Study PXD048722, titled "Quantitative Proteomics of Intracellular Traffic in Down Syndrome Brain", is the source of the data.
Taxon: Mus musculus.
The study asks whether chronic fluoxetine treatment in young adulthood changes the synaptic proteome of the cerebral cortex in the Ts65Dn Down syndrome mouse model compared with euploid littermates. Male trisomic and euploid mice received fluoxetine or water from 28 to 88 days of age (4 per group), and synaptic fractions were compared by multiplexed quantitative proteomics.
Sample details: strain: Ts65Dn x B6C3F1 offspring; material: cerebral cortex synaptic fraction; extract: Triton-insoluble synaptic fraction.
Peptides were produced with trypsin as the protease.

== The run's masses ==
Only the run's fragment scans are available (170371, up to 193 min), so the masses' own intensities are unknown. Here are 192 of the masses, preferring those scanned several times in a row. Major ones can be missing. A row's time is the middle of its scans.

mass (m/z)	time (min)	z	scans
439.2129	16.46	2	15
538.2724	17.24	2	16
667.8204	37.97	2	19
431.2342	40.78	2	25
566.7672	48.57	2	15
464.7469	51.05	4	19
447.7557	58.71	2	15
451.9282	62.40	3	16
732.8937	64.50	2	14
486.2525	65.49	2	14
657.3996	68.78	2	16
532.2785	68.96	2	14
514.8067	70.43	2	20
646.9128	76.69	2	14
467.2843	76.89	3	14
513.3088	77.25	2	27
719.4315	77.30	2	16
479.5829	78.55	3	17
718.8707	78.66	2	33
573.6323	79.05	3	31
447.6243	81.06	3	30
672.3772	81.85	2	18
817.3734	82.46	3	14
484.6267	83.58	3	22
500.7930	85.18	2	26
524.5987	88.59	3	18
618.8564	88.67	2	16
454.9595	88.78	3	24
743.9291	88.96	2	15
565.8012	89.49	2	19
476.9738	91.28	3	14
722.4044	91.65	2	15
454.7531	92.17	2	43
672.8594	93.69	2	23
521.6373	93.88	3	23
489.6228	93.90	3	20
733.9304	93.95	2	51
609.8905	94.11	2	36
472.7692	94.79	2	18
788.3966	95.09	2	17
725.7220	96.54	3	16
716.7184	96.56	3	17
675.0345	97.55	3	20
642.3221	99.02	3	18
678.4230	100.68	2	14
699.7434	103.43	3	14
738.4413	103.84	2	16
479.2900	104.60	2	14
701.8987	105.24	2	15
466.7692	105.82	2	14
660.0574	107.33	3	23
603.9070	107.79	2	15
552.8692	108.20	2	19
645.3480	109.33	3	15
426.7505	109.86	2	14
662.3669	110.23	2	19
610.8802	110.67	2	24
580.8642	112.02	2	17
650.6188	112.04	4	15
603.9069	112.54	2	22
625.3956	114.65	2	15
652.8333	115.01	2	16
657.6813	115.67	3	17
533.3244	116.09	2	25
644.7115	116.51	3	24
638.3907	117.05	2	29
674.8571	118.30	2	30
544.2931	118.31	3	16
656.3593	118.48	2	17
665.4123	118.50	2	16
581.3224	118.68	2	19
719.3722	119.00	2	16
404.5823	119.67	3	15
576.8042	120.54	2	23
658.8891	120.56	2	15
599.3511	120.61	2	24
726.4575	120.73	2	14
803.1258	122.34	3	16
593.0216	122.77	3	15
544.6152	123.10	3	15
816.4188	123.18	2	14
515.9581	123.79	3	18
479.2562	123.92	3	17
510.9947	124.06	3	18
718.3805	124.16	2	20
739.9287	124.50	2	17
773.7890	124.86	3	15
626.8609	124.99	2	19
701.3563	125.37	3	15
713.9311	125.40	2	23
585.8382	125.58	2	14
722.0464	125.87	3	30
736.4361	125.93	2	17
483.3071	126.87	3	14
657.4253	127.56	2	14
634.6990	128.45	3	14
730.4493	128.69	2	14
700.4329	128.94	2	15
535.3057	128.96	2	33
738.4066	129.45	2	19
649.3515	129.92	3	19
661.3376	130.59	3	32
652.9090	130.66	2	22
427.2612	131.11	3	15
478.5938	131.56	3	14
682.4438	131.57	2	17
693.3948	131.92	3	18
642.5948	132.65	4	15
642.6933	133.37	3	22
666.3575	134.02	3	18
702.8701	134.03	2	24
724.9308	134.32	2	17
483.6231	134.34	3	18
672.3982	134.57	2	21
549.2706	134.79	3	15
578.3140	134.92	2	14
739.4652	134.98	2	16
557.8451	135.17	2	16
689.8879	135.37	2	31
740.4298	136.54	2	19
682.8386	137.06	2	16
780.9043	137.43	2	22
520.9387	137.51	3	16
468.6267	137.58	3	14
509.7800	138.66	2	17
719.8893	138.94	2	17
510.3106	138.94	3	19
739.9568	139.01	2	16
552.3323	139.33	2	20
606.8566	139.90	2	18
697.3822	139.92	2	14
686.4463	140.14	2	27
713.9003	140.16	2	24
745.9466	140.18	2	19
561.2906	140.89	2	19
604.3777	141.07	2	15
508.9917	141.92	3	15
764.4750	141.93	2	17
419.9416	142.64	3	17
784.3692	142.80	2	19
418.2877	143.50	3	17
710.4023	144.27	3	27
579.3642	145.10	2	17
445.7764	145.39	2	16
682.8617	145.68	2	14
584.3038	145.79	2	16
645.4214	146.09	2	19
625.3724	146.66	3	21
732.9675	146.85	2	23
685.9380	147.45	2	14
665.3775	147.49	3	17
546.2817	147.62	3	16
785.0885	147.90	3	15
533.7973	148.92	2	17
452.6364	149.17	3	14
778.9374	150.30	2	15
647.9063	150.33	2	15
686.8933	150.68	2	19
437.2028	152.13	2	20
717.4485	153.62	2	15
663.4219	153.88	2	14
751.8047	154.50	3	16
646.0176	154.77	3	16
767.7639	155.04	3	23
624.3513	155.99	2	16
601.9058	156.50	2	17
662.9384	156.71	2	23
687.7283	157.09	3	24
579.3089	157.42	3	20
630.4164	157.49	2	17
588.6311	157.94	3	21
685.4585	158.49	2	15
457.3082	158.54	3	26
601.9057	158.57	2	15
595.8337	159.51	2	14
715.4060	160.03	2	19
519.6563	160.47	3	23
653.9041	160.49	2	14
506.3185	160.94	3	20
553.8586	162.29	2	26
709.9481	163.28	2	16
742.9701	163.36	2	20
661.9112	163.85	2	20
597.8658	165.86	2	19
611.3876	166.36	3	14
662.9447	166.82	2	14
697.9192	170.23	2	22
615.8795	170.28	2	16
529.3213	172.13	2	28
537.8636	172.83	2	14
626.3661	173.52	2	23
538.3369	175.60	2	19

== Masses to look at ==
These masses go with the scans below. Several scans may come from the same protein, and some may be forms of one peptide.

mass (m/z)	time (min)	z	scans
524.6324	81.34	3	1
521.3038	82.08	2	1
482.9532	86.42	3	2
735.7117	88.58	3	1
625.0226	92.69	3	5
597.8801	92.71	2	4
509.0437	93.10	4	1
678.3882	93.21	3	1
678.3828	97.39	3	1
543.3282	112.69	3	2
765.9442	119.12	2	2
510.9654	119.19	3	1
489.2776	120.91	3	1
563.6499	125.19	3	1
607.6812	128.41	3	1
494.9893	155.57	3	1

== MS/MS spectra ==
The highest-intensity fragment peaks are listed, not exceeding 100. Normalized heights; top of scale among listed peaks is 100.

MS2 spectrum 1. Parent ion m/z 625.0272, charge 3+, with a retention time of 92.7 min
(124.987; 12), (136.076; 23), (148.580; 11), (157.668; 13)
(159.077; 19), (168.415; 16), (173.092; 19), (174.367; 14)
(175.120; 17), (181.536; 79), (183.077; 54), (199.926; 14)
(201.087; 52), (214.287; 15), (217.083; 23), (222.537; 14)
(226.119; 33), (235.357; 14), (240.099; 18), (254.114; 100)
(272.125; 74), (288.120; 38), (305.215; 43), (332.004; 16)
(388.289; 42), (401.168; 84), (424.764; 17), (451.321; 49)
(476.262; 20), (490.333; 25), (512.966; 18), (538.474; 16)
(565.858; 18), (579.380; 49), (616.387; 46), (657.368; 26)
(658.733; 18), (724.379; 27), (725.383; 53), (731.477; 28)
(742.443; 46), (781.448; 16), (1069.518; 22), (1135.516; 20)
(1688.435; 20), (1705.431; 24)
Putative peptide: (ac)-ASAELQGK(tmtpro)YQK(tmtpro)
Confidence in the match: 99%
Other possibilities: none
Protein: Protein phosphatase 1 regulatory subunit 21 (Ppp1r21, Q3TDD9)
Fragment annotation:
136.076: Imm-Y
159.077: SA internal
173.092: a2
183.077: b2-18
201.087: b2
254.114: b3-18
272.125: b3
288.120: SAE internal
305.215: intact tag
401.168: b4
451.321: y1
490.333: GK(tmtpro) internal
579.380: y2
616.387: y5(2+)
731.477: LQGK(tmtpro) internal
742.443: y3

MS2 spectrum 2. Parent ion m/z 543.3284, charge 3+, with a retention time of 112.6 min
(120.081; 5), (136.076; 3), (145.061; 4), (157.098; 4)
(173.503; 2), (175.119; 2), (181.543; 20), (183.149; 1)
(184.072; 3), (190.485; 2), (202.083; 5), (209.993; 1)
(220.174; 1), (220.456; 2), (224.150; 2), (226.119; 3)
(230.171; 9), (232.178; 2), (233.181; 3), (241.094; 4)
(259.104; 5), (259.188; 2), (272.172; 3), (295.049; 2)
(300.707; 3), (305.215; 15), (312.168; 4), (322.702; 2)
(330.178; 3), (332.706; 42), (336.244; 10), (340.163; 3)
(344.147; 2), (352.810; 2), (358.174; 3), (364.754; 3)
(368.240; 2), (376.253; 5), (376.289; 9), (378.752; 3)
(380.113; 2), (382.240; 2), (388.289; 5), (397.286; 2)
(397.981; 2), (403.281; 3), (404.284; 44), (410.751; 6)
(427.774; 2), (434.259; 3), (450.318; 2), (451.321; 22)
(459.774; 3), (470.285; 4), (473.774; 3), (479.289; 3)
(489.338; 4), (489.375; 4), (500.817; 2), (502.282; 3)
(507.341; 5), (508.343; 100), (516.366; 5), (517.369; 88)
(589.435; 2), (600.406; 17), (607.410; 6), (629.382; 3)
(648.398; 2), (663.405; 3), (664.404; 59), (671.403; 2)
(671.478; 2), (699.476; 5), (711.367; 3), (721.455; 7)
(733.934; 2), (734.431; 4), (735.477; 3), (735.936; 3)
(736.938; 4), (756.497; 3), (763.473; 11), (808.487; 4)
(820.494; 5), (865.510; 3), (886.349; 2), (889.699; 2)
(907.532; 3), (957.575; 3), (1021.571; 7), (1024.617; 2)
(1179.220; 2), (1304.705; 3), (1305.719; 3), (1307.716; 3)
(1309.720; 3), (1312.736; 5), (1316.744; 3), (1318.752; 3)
Putative peptide: (tmtpro)-VIM(ox)VGSGGVGK(tmtpro)
Confidence in the match: 99%
Other possibilities: none
Protein: Ras-related protein Ral-A (Rala, P63321) (or a close relative)
Fragment annotation:
145.061: GS internal
157.098: VG internal
184.072: GSG-18 internal
202.083: GSG internal
259.104: GSGG internal
305.215: intact tag
376.289: a1
404.284: b1
451.321: y1
489.375: a2
508.343: y2
517.369: b2
600.406: b3-64
607.410: y3
664.404: b3
699.476: b4-64
721.455: y5
735.477: a4
756.497: b5-64
763.473: b4
808.487: y6
820.494: b5
865.510: y7
907.532: b6
957.575: b8-64
1021.571: b8

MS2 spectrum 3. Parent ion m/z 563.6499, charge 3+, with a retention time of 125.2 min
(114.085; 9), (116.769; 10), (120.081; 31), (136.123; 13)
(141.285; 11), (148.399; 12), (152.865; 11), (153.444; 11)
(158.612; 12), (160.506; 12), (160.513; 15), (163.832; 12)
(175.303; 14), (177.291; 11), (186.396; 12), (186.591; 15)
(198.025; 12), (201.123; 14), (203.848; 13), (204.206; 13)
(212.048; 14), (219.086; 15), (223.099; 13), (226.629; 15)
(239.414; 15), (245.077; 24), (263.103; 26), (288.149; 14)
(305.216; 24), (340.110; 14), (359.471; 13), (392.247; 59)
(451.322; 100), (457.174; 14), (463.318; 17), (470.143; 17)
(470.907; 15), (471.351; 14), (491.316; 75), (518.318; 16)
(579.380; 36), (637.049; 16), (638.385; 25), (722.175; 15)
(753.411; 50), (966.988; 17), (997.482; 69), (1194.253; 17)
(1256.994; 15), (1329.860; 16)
Putative peptide: (tmtpro)-SVFDEDLQK(tmtpro)
Confidence in the match: 99%
Other possibilities: none
Protein: Protein phosphatase 1 regulatory subunit 21 (Ppp1r21, Q3TDD9)
Fragment annotation:
120.081: Imm-F
245.077: DE internal
263.103: FD internal
305.216: intact tag
392.247: b1
451.322: y1
463.318: a2
491.316: b2
579.380: y2
638.385: b3
753.411: b4
997.482: b6

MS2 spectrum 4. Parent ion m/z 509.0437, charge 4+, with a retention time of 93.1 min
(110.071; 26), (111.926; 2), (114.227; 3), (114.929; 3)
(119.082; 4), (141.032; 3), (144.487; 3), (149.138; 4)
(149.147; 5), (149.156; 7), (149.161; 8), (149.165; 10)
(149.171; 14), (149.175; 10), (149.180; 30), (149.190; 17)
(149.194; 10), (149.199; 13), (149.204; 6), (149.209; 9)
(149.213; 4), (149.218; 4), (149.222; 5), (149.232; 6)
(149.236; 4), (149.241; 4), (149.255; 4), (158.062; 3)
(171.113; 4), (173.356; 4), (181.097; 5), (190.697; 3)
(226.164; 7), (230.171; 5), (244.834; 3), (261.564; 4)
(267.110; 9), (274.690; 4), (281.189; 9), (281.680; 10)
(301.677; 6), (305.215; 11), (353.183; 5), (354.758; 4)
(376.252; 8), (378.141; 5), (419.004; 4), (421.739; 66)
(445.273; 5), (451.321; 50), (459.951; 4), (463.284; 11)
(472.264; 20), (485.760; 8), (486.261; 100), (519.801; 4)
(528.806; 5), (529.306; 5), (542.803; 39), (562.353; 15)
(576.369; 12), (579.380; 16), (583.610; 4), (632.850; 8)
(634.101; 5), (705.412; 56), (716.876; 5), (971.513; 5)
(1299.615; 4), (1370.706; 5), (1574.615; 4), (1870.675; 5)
Putative peptide: (tmtpro)-ASIEHEIPTATQK(tmtpro)
Confidence in the match: 99%
Other possibilities: none
Protein: Protein phosphatase 1 regulatory subunit 21 (Ppp1r21, Q3TDD9)
Fragment annotation:
110.071: Imm-H
226.164: y1(2+)
267.110: EH internal
281.680: y2-17(2+)
305.215: intact tag
376.252: b1
421.739: b5(2+)
445.273: b2-18
451.321: y1
463.284: b2
486.261: b6(2+)
542.803: b7(2+)
562.353: y2-17
576.369: b3
579.380: y2
632.850: b9-18(2+)
705.412: b4
971.513: b6

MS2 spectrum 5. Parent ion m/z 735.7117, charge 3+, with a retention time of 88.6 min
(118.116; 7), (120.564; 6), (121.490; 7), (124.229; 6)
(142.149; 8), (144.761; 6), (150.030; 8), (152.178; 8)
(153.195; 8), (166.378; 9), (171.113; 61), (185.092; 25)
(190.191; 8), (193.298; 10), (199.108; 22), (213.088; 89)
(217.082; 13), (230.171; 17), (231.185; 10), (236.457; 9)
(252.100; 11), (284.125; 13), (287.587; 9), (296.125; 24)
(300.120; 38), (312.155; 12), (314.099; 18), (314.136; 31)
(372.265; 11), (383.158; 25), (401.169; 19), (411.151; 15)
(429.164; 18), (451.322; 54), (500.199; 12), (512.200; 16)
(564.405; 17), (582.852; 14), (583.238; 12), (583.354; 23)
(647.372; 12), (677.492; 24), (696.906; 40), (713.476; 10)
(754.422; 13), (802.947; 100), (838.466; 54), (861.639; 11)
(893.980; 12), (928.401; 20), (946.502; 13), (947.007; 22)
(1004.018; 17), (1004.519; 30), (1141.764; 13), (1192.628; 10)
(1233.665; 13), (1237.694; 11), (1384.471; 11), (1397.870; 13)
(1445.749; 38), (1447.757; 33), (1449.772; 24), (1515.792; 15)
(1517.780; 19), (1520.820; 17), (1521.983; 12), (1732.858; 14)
Putative peptide: TPDSEAPDVESREDLIK(tmtpro)
Confidence in the match: 99%
Other possibilities: none
Protein: Protein phosphatase 1 regulatory subunit 21 (Ppp1r21, Q3TDD9)
Fragment annotation:
171.113: a2
185.092: PD-28 internal
199.108: b2
213.088: PD internal
217.082: SE internal
284.125: APD internal
296.125: b3-18
300.120: PDS internal
312.155: PDV internal
314.136: b3
383.158: b4-18
401.169: b4
429.164: PDSE internal
451.322: y1
500.199: PDSEA internal
512.200: b5-18
564.405: y2
582.852: y7(2+)
583.238: b6-18
647.372: y8(2+)
677.492: y3
696.906: y9(2+)
754.422: y10(2+)
802.947: y11(2+)
838.466: y12(2+)
893.980: y13-18(2+)
946.502: y14(2+)
947.007: y14(2+)+i
1004.018: y15(2+)
1004.519: y15(2+)+i

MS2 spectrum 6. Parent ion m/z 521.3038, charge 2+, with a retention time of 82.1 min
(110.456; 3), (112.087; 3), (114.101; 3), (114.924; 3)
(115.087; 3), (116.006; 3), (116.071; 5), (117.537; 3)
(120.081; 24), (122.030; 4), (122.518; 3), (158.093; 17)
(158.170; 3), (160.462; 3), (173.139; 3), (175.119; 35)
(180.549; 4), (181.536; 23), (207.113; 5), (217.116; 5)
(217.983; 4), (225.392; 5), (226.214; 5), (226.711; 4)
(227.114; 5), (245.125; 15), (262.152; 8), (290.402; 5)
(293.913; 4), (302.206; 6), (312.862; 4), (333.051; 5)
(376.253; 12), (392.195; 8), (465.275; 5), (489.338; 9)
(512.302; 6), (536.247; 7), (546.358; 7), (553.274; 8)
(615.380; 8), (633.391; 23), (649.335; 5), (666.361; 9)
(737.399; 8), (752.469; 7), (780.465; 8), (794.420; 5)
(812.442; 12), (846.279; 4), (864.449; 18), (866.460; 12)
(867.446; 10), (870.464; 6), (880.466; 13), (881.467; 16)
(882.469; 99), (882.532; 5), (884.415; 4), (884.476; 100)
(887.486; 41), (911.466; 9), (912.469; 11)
Putative peptide: (tmtpro)-ALGSFSR
Confidence in the match: 98%
Other possibilities: none
Protein: Microtubule-associated protein (Map4, A0A0G2JG35)
Fragment annotation:
112.087: Imm-R-17
120.081: Imm-F
158.093: y1-17
175.119: y1
245.125: y2-17
262.152: y2
376.253: b1
392.195: y3-17
489.338: b2
512.302: parent-18(2+)
536.247: y5-17
546.358: b3
553.274: y5
615.380: b4-18
633.391: b4
649.335: y6-17
666.361: y6
752.469: a5
780.465: b5

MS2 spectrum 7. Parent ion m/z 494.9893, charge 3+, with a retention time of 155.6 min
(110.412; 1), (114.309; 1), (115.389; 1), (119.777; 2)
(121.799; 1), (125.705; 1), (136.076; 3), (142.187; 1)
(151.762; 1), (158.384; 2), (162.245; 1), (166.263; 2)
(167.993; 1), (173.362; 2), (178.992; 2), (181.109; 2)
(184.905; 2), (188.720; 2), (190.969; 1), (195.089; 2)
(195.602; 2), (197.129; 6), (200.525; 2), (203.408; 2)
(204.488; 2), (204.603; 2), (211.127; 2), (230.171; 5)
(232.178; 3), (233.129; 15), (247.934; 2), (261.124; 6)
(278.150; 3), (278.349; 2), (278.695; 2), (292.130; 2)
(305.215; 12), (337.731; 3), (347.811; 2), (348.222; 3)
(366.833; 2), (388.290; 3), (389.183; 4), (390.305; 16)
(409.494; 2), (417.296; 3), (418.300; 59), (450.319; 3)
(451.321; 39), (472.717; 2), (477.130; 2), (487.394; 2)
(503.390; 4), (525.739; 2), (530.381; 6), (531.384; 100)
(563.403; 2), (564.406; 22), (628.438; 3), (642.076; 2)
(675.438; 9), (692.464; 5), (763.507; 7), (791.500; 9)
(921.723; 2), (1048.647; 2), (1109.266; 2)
Putative peptide: (tmtpro)-ILPYQLK(tmtpro)
Confidence in the match: 98%
Other possibilities: none
Protein: Protein phosphatase 1 regulatory subunit 21 (Ppp1r21, Q3TDD9)
Fragment annotation:
136.076: Imm-Y
233.129: PY-28 internal
261.124: PY internal
292.130: YQ internal
305.215: intact tag
389.183: PYQ internal
390.305: a1
418.300: b1
451.321: y1
503.390: a2
531.384: b2
564.406: y2
628.438: b3
675.438: y3-17
692.464: y3
763.507: a4
791.500: b4
1048.647: y6-17

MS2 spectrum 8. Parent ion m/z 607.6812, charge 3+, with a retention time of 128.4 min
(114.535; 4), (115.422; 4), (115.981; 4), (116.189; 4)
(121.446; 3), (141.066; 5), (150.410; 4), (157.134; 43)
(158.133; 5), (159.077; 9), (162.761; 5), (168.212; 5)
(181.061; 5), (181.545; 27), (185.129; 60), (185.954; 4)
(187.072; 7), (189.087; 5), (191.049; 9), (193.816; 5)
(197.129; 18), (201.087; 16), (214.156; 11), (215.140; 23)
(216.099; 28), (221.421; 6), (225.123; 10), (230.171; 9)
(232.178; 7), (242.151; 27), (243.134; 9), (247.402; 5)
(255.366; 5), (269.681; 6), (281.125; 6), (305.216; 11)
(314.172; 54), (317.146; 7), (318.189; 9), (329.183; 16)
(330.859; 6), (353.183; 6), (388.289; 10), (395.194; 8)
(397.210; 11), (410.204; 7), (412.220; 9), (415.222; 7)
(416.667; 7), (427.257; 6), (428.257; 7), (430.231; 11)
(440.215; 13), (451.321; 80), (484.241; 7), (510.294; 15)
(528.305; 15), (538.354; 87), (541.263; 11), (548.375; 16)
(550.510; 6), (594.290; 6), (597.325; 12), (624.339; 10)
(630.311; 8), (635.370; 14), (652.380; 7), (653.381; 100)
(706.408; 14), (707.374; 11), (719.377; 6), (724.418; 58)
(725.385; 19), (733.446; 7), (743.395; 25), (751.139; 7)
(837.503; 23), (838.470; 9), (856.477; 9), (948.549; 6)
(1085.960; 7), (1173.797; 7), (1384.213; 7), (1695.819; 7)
Putative peptide: IAELTSQLQLADSK(tmtpro)
Confidence in the match: 99%
Other possibilities: none
Protein: Protein phosphatase 1 regulatory subunit 21 (Ppp1r21, Q3TDD9)
Fragment annotation:
157.134: a2
159.077: AD-28 internal
185.129: b2
187.072: AD internal
189.087: TS internal
197.129: LT-18 internal
201.087: AE internal
214.156: QL-28 internal
215.140: LT internal
216.099: SQ internal
225.123: EL-18 internal
242.151: QL internal
243.134: EL internal
269.681: y2(2+)
305.216: intact tag
314.172: b3
317.146: TSQ internal
318.189: y3-18(2+)
329.183: SQL internal
415.222: AELT internal
427.257: b4
430.231: LTSQ internal
451.321: y1
510.294: b5-18
528.305: b5
538.354: y2
597.325: b6-18
635.370: y3-18
653.381: y3
706.408: y4-18
724.418: y4
725.385: b7-18
743.395: b7
837.503: y5
838.470: b8-18
856.477: b8

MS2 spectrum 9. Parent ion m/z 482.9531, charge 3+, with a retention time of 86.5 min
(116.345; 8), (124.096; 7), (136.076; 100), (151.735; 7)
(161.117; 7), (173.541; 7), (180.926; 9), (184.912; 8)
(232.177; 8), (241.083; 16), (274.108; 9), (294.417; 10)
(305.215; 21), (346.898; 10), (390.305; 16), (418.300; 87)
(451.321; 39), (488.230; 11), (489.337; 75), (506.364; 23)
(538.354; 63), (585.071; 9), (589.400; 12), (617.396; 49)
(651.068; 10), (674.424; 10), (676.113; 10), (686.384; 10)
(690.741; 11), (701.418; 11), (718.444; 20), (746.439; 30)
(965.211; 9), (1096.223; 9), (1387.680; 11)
Putative peptide: (tmtpro)-LAQEYSK(tmtpro)
Confidence in the match: 98%
Other possibilities: none
Protein: Protein phosphatase 1 regulatory subunit 21 (Ppp1r21, Q3TDD9)
Fragment annotation:
136.076: Imm-Y
305.215: intact tag
390.305: a1
418.300: b1
451.321: y1
489.337: b2
538.354: y2
589.400: a3
617.396: b3
701.418: y3
718.444: a4
746.439: b4

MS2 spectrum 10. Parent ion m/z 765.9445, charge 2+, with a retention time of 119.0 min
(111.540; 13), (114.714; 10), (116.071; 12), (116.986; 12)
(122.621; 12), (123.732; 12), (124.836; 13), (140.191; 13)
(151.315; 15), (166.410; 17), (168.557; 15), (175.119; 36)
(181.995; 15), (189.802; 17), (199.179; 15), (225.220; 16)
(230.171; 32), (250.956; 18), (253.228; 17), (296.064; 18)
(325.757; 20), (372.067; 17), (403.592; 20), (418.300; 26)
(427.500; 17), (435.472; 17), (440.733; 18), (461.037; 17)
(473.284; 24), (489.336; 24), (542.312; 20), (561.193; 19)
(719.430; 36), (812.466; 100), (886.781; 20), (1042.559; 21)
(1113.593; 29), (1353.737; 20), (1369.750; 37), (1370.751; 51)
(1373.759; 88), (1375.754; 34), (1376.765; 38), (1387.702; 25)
Putative peptide: (tmtpro)-LATEPLEQAVR
Confidence in the match: 99%
Other possibilities: none
Protein: Cysteine--tRNA ligase, cytoplasmic (Cars1, Q9ER72)
Fragment annotation:
175.119: y1
418.300: b1
473.284: y4
489.336: b2
719.430: b4
812.466: y7
1042.559: y9
1113.593: y10

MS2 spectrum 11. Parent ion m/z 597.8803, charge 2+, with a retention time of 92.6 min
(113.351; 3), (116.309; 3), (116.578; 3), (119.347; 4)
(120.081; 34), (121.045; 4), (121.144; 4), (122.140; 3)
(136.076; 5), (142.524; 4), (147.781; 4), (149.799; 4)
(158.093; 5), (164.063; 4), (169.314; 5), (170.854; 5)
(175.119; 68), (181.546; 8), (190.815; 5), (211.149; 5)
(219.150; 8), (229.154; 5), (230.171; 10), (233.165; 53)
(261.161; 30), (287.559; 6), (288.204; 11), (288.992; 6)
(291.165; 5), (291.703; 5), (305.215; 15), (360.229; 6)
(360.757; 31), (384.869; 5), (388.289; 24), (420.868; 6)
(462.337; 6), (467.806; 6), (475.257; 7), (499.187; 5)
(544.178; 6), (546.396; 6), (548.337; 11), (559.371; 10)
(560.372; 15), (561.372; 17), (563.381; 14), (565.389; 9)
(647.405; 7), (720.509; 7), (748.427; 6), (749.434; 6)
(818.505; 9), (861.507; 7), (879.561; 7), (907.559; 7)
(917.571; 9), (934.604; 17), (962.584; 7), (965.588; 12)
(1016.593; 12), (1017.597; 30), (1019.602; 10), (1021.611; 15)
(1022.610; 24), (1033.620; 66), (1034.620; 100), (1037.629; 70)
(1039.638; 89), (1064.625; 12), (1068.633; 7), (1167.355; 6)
Putative peptide: unidentified

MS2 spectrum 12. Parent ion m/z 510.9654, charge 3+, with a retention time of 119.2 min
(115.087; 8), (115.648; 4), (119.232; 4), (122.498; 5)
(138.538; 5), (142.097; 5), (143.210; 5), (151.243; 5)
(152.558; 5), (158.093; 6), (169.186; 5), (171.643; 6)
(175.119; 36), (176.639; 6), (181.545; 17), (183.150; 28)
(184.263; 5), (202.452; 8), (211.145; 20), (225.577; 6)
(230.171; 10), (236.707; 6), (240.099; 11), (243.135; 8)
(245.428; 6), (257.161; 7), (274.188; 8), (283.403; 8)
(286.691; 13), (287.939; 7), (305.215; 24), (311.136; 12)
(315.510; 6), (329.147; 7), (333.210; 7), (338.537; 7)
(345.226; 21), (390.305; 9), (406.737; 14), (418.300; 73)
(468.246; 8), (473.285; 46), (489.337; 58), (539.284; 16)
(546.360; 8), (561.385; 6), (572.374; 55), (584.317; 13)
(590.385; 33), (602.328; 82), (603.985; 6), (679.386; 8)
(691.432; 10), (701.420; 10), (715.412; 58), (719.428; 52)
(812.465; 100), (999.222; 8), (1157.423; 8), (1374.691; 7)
The same neutral mass as scan 10, at another charge and at about the same time. The peaks in common include scan 10's b1, b2, b4, y1, y4 and y7.
Putative peptide: (tmtpro)-LATEPLEQAVR
Confidence in the match: 99%
Other possibilities: none
Protein: Cysteine--tRNA ligase, cytoplasmic (Cars1, Q9ER72)
Fragment annotation:
158.093: y1-17
175.119: y1
183.150: PL-28 internal
211.145: PL internal
243.135: LE internal
257.161: y2-17
274.188: y2
305.215: intact tag
311.136: EQA-18 internal
329.147: EQA internal
345.226: y3
390.305: a1
406.737: y7(2+)
418.300: b1
468.246: PLEQ internal
473.285: y4
489.337: b2
539.284: PLEQA internal
572.374: b3-18
584.317: y5-18
590.385: b3
602.328: y5
691.432: a4
701.420: b4-18
715.412: y6
719.428: b4
812.465: y7

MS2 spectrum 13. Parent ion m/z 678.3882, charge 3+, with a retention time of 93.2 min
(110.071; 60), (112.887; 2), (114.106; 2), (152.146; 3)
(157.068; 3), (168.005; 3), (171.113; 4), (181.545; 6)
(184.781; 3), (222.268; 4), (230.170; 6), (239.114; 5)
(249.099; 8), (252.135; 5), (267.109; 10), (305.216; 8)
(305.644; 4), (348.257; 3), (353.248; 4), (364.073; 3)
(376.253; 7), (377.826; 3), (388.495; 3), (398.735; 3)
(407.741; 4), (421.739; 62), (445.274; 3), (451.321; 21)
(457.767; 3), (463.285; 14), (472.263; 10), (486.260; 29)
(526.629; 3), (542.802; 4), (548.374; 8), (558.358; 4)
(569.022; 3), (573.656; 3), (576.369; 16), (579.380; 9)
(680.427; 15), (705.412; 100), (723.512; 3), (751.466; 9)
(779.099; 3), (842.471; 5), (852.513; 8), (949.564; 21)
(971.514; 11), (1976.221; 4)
The same neutral mass as scan 4, at another charge and at about the same time. Shared peaks include that scan's b3, b4, b5(2+), b6, b6(2+), b7(2+), y1 and y2.
Putative peptide: (tmtpro)-ASIEHEIPTATQK(tmtpro)
Confidence in the match: 99%
Other possibilities: none
Protein: Protein phosphatase 1 regulatory subunit 21 (Ppp1r21, Q3TDD9)
Fragment annotation:
110.071: Imm-H
239.114: EH-28 internal
249.099: EH-18 internal
267.109: EH internal
305.216: intact tag
348.257: a1
376.253: b1
421.739: b5(2+)
445.274: b2-18
451.321: y1
463.285: b2
486.260: b6(2+)
542.802: b7(2+)
548.374: a3
558.358: b3-18
576.369: b3
579.380: y2
680.427: y3
705.412: b4
751.466: y4
842.471: b5
852.513: y5
949.564: y6
971.514: b6

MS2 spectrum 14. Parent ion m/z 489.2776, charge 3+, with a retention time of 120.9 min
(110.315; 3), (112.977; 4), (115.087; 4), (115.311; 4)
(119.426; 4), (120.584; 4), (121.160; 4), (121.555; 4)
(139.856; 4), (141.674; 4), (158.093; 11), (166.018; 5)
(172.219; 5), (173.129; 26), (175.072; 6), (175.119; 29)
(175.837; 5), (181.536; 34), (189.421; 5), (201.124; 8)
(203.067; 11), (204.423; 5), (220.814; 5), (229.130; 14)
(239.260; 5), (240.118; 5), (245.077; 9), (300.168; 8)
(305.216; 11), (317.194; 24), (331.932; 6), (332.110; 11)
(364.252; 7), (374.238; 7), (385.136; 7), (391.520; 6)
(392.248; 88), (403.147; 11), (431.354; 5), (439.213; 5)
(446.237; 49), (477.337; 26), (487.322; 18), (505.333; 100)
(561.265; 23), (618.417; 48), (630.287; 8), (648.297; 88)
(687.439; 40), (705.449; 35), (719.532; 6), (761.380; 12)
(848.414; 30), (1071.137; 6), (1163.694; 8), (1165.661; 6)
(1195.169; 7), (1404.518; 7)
Putative peptide: (tmtpro)-SILSISDEAAR
Confidence in the match: 99%
Other possibilities: none
Protein: Cysteine--tRNA ligase, cytoplasmic (Cars1, Q9ER72)
Fragment annotation:
158.093: y1-17
173.129: LS-28 internal
175.072: SD-28 internal
175.119: y1
201.124: LS internal
203.067: SD internal
229.130: y2-17
245.077: DE internal
300.168: y3-17
305.216: intact tag
317.194: y3
332.110: SDE internal
364.252: a1
392.248: b1
403.147: SDEA internal
446.237: y4
477.337: a2
487.322: b2-18
505.333: b2
561.265: y5
618.417: b3
630.287: y6-18
648.297: y6
687.439: b4-18
705.449: b4
761.380: y7
848.414: y8

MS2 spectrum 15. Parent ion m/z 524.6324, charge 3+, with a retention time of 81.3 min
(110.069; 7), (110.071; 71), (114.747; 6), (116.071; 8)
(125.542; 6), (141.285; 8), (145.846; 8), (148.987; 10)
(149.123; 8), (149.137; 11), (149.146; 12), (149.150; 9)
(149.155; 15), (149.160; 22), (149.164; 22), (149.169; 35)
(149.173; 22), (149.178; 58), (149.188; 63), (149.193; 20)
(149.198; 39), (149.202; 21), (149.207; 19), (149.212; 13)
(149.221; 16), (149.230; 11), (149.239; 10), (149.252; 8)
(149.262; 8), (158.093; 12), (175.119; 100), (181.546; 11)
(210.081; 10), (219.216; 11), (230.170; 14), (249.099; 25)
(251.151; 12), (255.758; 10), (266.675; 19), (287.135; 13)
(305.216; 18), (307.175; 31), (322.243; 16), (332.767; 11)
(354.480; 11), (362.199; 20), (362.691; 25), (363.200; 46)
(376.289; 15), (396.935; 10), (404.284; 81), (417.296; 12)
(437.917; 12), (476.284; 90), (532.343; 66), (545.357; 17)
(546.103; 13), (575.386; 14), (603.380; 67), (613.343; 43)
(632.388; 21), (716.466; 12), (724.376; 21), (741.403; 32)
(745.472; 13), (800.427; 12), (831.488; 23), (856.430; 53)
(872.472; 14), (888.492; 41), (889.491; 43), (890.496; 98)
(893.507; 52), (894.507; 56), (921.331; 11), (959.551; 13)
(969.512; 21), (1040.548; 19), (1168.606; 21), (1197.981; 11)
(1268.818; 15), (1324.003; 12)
Putative peptide: (tmtpro)-VQALDQHLSTR
Confidence in the match: 99%
Other possibilities: none
Protein: Cysteine--tRNA ligase, cytoplasmic (Cars1, Q9ER72)
Fragment annotation:
110.071: Imm-H
158.093: y1-17
175.119: y1
251.151: HL internal
305.216: intact tag
307.175: y5(2+)
362.199: y6-18(2+)
362.691: y6-17(2+)
363.200: y3
376.289: a1
404.284: b1
476.284: y4
532.343: b2
575.386: a3
603.380: b3
613.343: y5
716.466: b4
724.376: y6-17
741.403: y6
831.488: b5
856.430: y7
959.551: b6
969.512: y8
1040.548: y9
1168.606: y10

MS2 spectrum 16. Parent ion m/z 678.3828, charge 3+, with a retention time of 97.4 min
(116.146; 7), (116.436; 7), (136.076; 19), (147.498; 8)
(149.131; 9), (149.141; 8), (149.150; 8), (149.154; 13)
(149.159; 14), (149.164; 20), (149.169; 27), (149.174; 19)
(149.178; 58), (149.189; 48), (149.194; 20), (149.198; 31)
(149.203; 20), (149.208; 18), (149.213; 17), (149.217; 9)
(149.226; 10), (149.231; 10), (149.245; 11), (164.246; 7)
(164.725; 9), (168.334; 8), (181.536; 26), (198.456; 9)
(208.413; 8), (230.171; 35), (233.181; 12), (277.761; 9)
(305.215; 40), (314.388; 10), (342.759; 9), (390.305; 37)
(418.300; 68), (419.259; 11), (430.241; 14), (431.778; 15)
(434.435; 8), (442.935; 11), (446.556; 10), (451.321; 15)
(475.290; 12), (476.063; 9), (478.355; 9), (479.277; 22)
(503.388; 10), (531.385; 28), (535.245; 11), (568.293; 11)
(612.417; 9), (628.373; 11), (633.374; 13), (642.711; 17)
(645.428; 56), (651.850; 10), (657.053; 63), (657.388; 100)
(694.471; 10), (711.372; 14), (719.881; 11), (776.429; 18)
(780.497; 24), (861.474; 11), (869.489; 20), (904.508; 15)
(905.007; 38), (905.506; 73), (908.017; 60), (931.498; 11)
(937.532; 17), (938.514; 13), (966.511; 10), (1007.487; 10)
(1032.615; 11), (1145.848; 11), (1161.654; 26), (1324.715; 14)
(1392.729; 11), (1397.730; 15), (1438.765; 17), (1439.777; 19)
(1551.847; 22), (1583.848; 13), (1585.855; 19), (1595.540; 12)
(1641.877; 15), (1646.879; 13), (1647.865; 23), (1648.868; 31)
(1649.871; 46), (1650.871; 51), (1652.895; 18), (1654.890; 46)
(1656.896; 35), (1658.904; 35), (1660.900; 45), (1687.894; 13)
Putative peptide: (tmtpro)-LINYEM(ox)SK(tmtpro)RPSA
Confidence in the match: 90%
Other possibilities: none
Protein: Mitochondrial pyruvate carrier 1 (Mpc1, P63030)
Fragment annotation:
136.076: Imm-Y
305.215: intact tag
390.305: a1
418.300: b1
430.241: y4
431.778: y5(2+)
475.290: y6(2+)
503.388: a2
531.385: b2
645.428: b3
657.053: parent-64(3+)
657.388: parent-64(3+)+i
937.532: b5
1032.615: y7-64
1161.654: y8-64
1324.715: y9-64
1438.765: y10-64
1439.777: y10-64+i
1551.847: y11-64

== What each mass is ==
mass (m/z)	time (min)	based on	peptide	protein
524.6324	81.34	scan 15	(tmtpro)-VQALDQHLSTR	Cars1
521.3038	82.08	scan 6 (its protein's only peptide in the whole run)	(tmtpro)-ALGSFSR	Map4 (rests on one peptide)
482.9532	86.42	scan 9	(tmtpro)-LAQEYSK(tmtpro)	Ppp1r21
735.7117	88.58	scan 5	TPDSEAPDVESREDLIK(tmtpro)	Ppp1r21
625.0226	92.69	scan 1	(ac)-ASAELQGK(tmtpro)YQK(tmtpro)	Ppp1r21
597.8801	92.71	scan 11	unlabelled	-
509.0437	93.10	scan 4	(tmtpro)-ASIEHEIPTATQK(tmtpro)	Ppp1r21
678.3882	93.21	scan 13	(tmtpro)-ASIEHEIPTATQK(tmtpro)	Ppp1r21
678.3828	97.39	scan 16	(tmtpro)-LINYEM(ox)SK(tmtpro)RPSA	Mpc1
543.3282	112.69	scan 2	(tmtpro)-VIM(ox)VGSGGVGK(tmtpro)	Rala (or a close relative)
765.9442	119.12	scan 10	(tmtpro)-LATEPLEQAVR	Cars1
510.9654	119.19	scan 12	(tmtpro)-LATEPLEQAVR	Cars1
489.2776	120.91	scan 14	(tmtpro)-SILSISDEAAR	Cars1
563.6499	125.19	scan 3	(tmtpro)-SVFDEDLQK(tmtpro)	Ppp1r21
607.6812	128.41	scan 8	IAELTSQLQLADSK(tmtpro)	Ppp1r21
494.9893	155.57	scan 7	(tmtpro)-ILPYQLK(tmtpro)	Ppp1r21

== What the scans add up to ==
- Scans 1, 3, 4, 5, 7, 8, 9 and 13: 7 peptides of Protein phosphatase 1 regulatory subunit 21 (Ppp1r21, Q3TDD9). These scans cover residues 2-19, 106-114, 356-362, 449-461, 652-668 and 675-688 of its 780 residues.
- Scans 10, 12, 14 and 15: 3 peptides of Cysteine--tRNA ligase, cytoplasmic (Cars1, Q9ER72). These scans cover residues 14-35 and 244-254 of its 831 residues.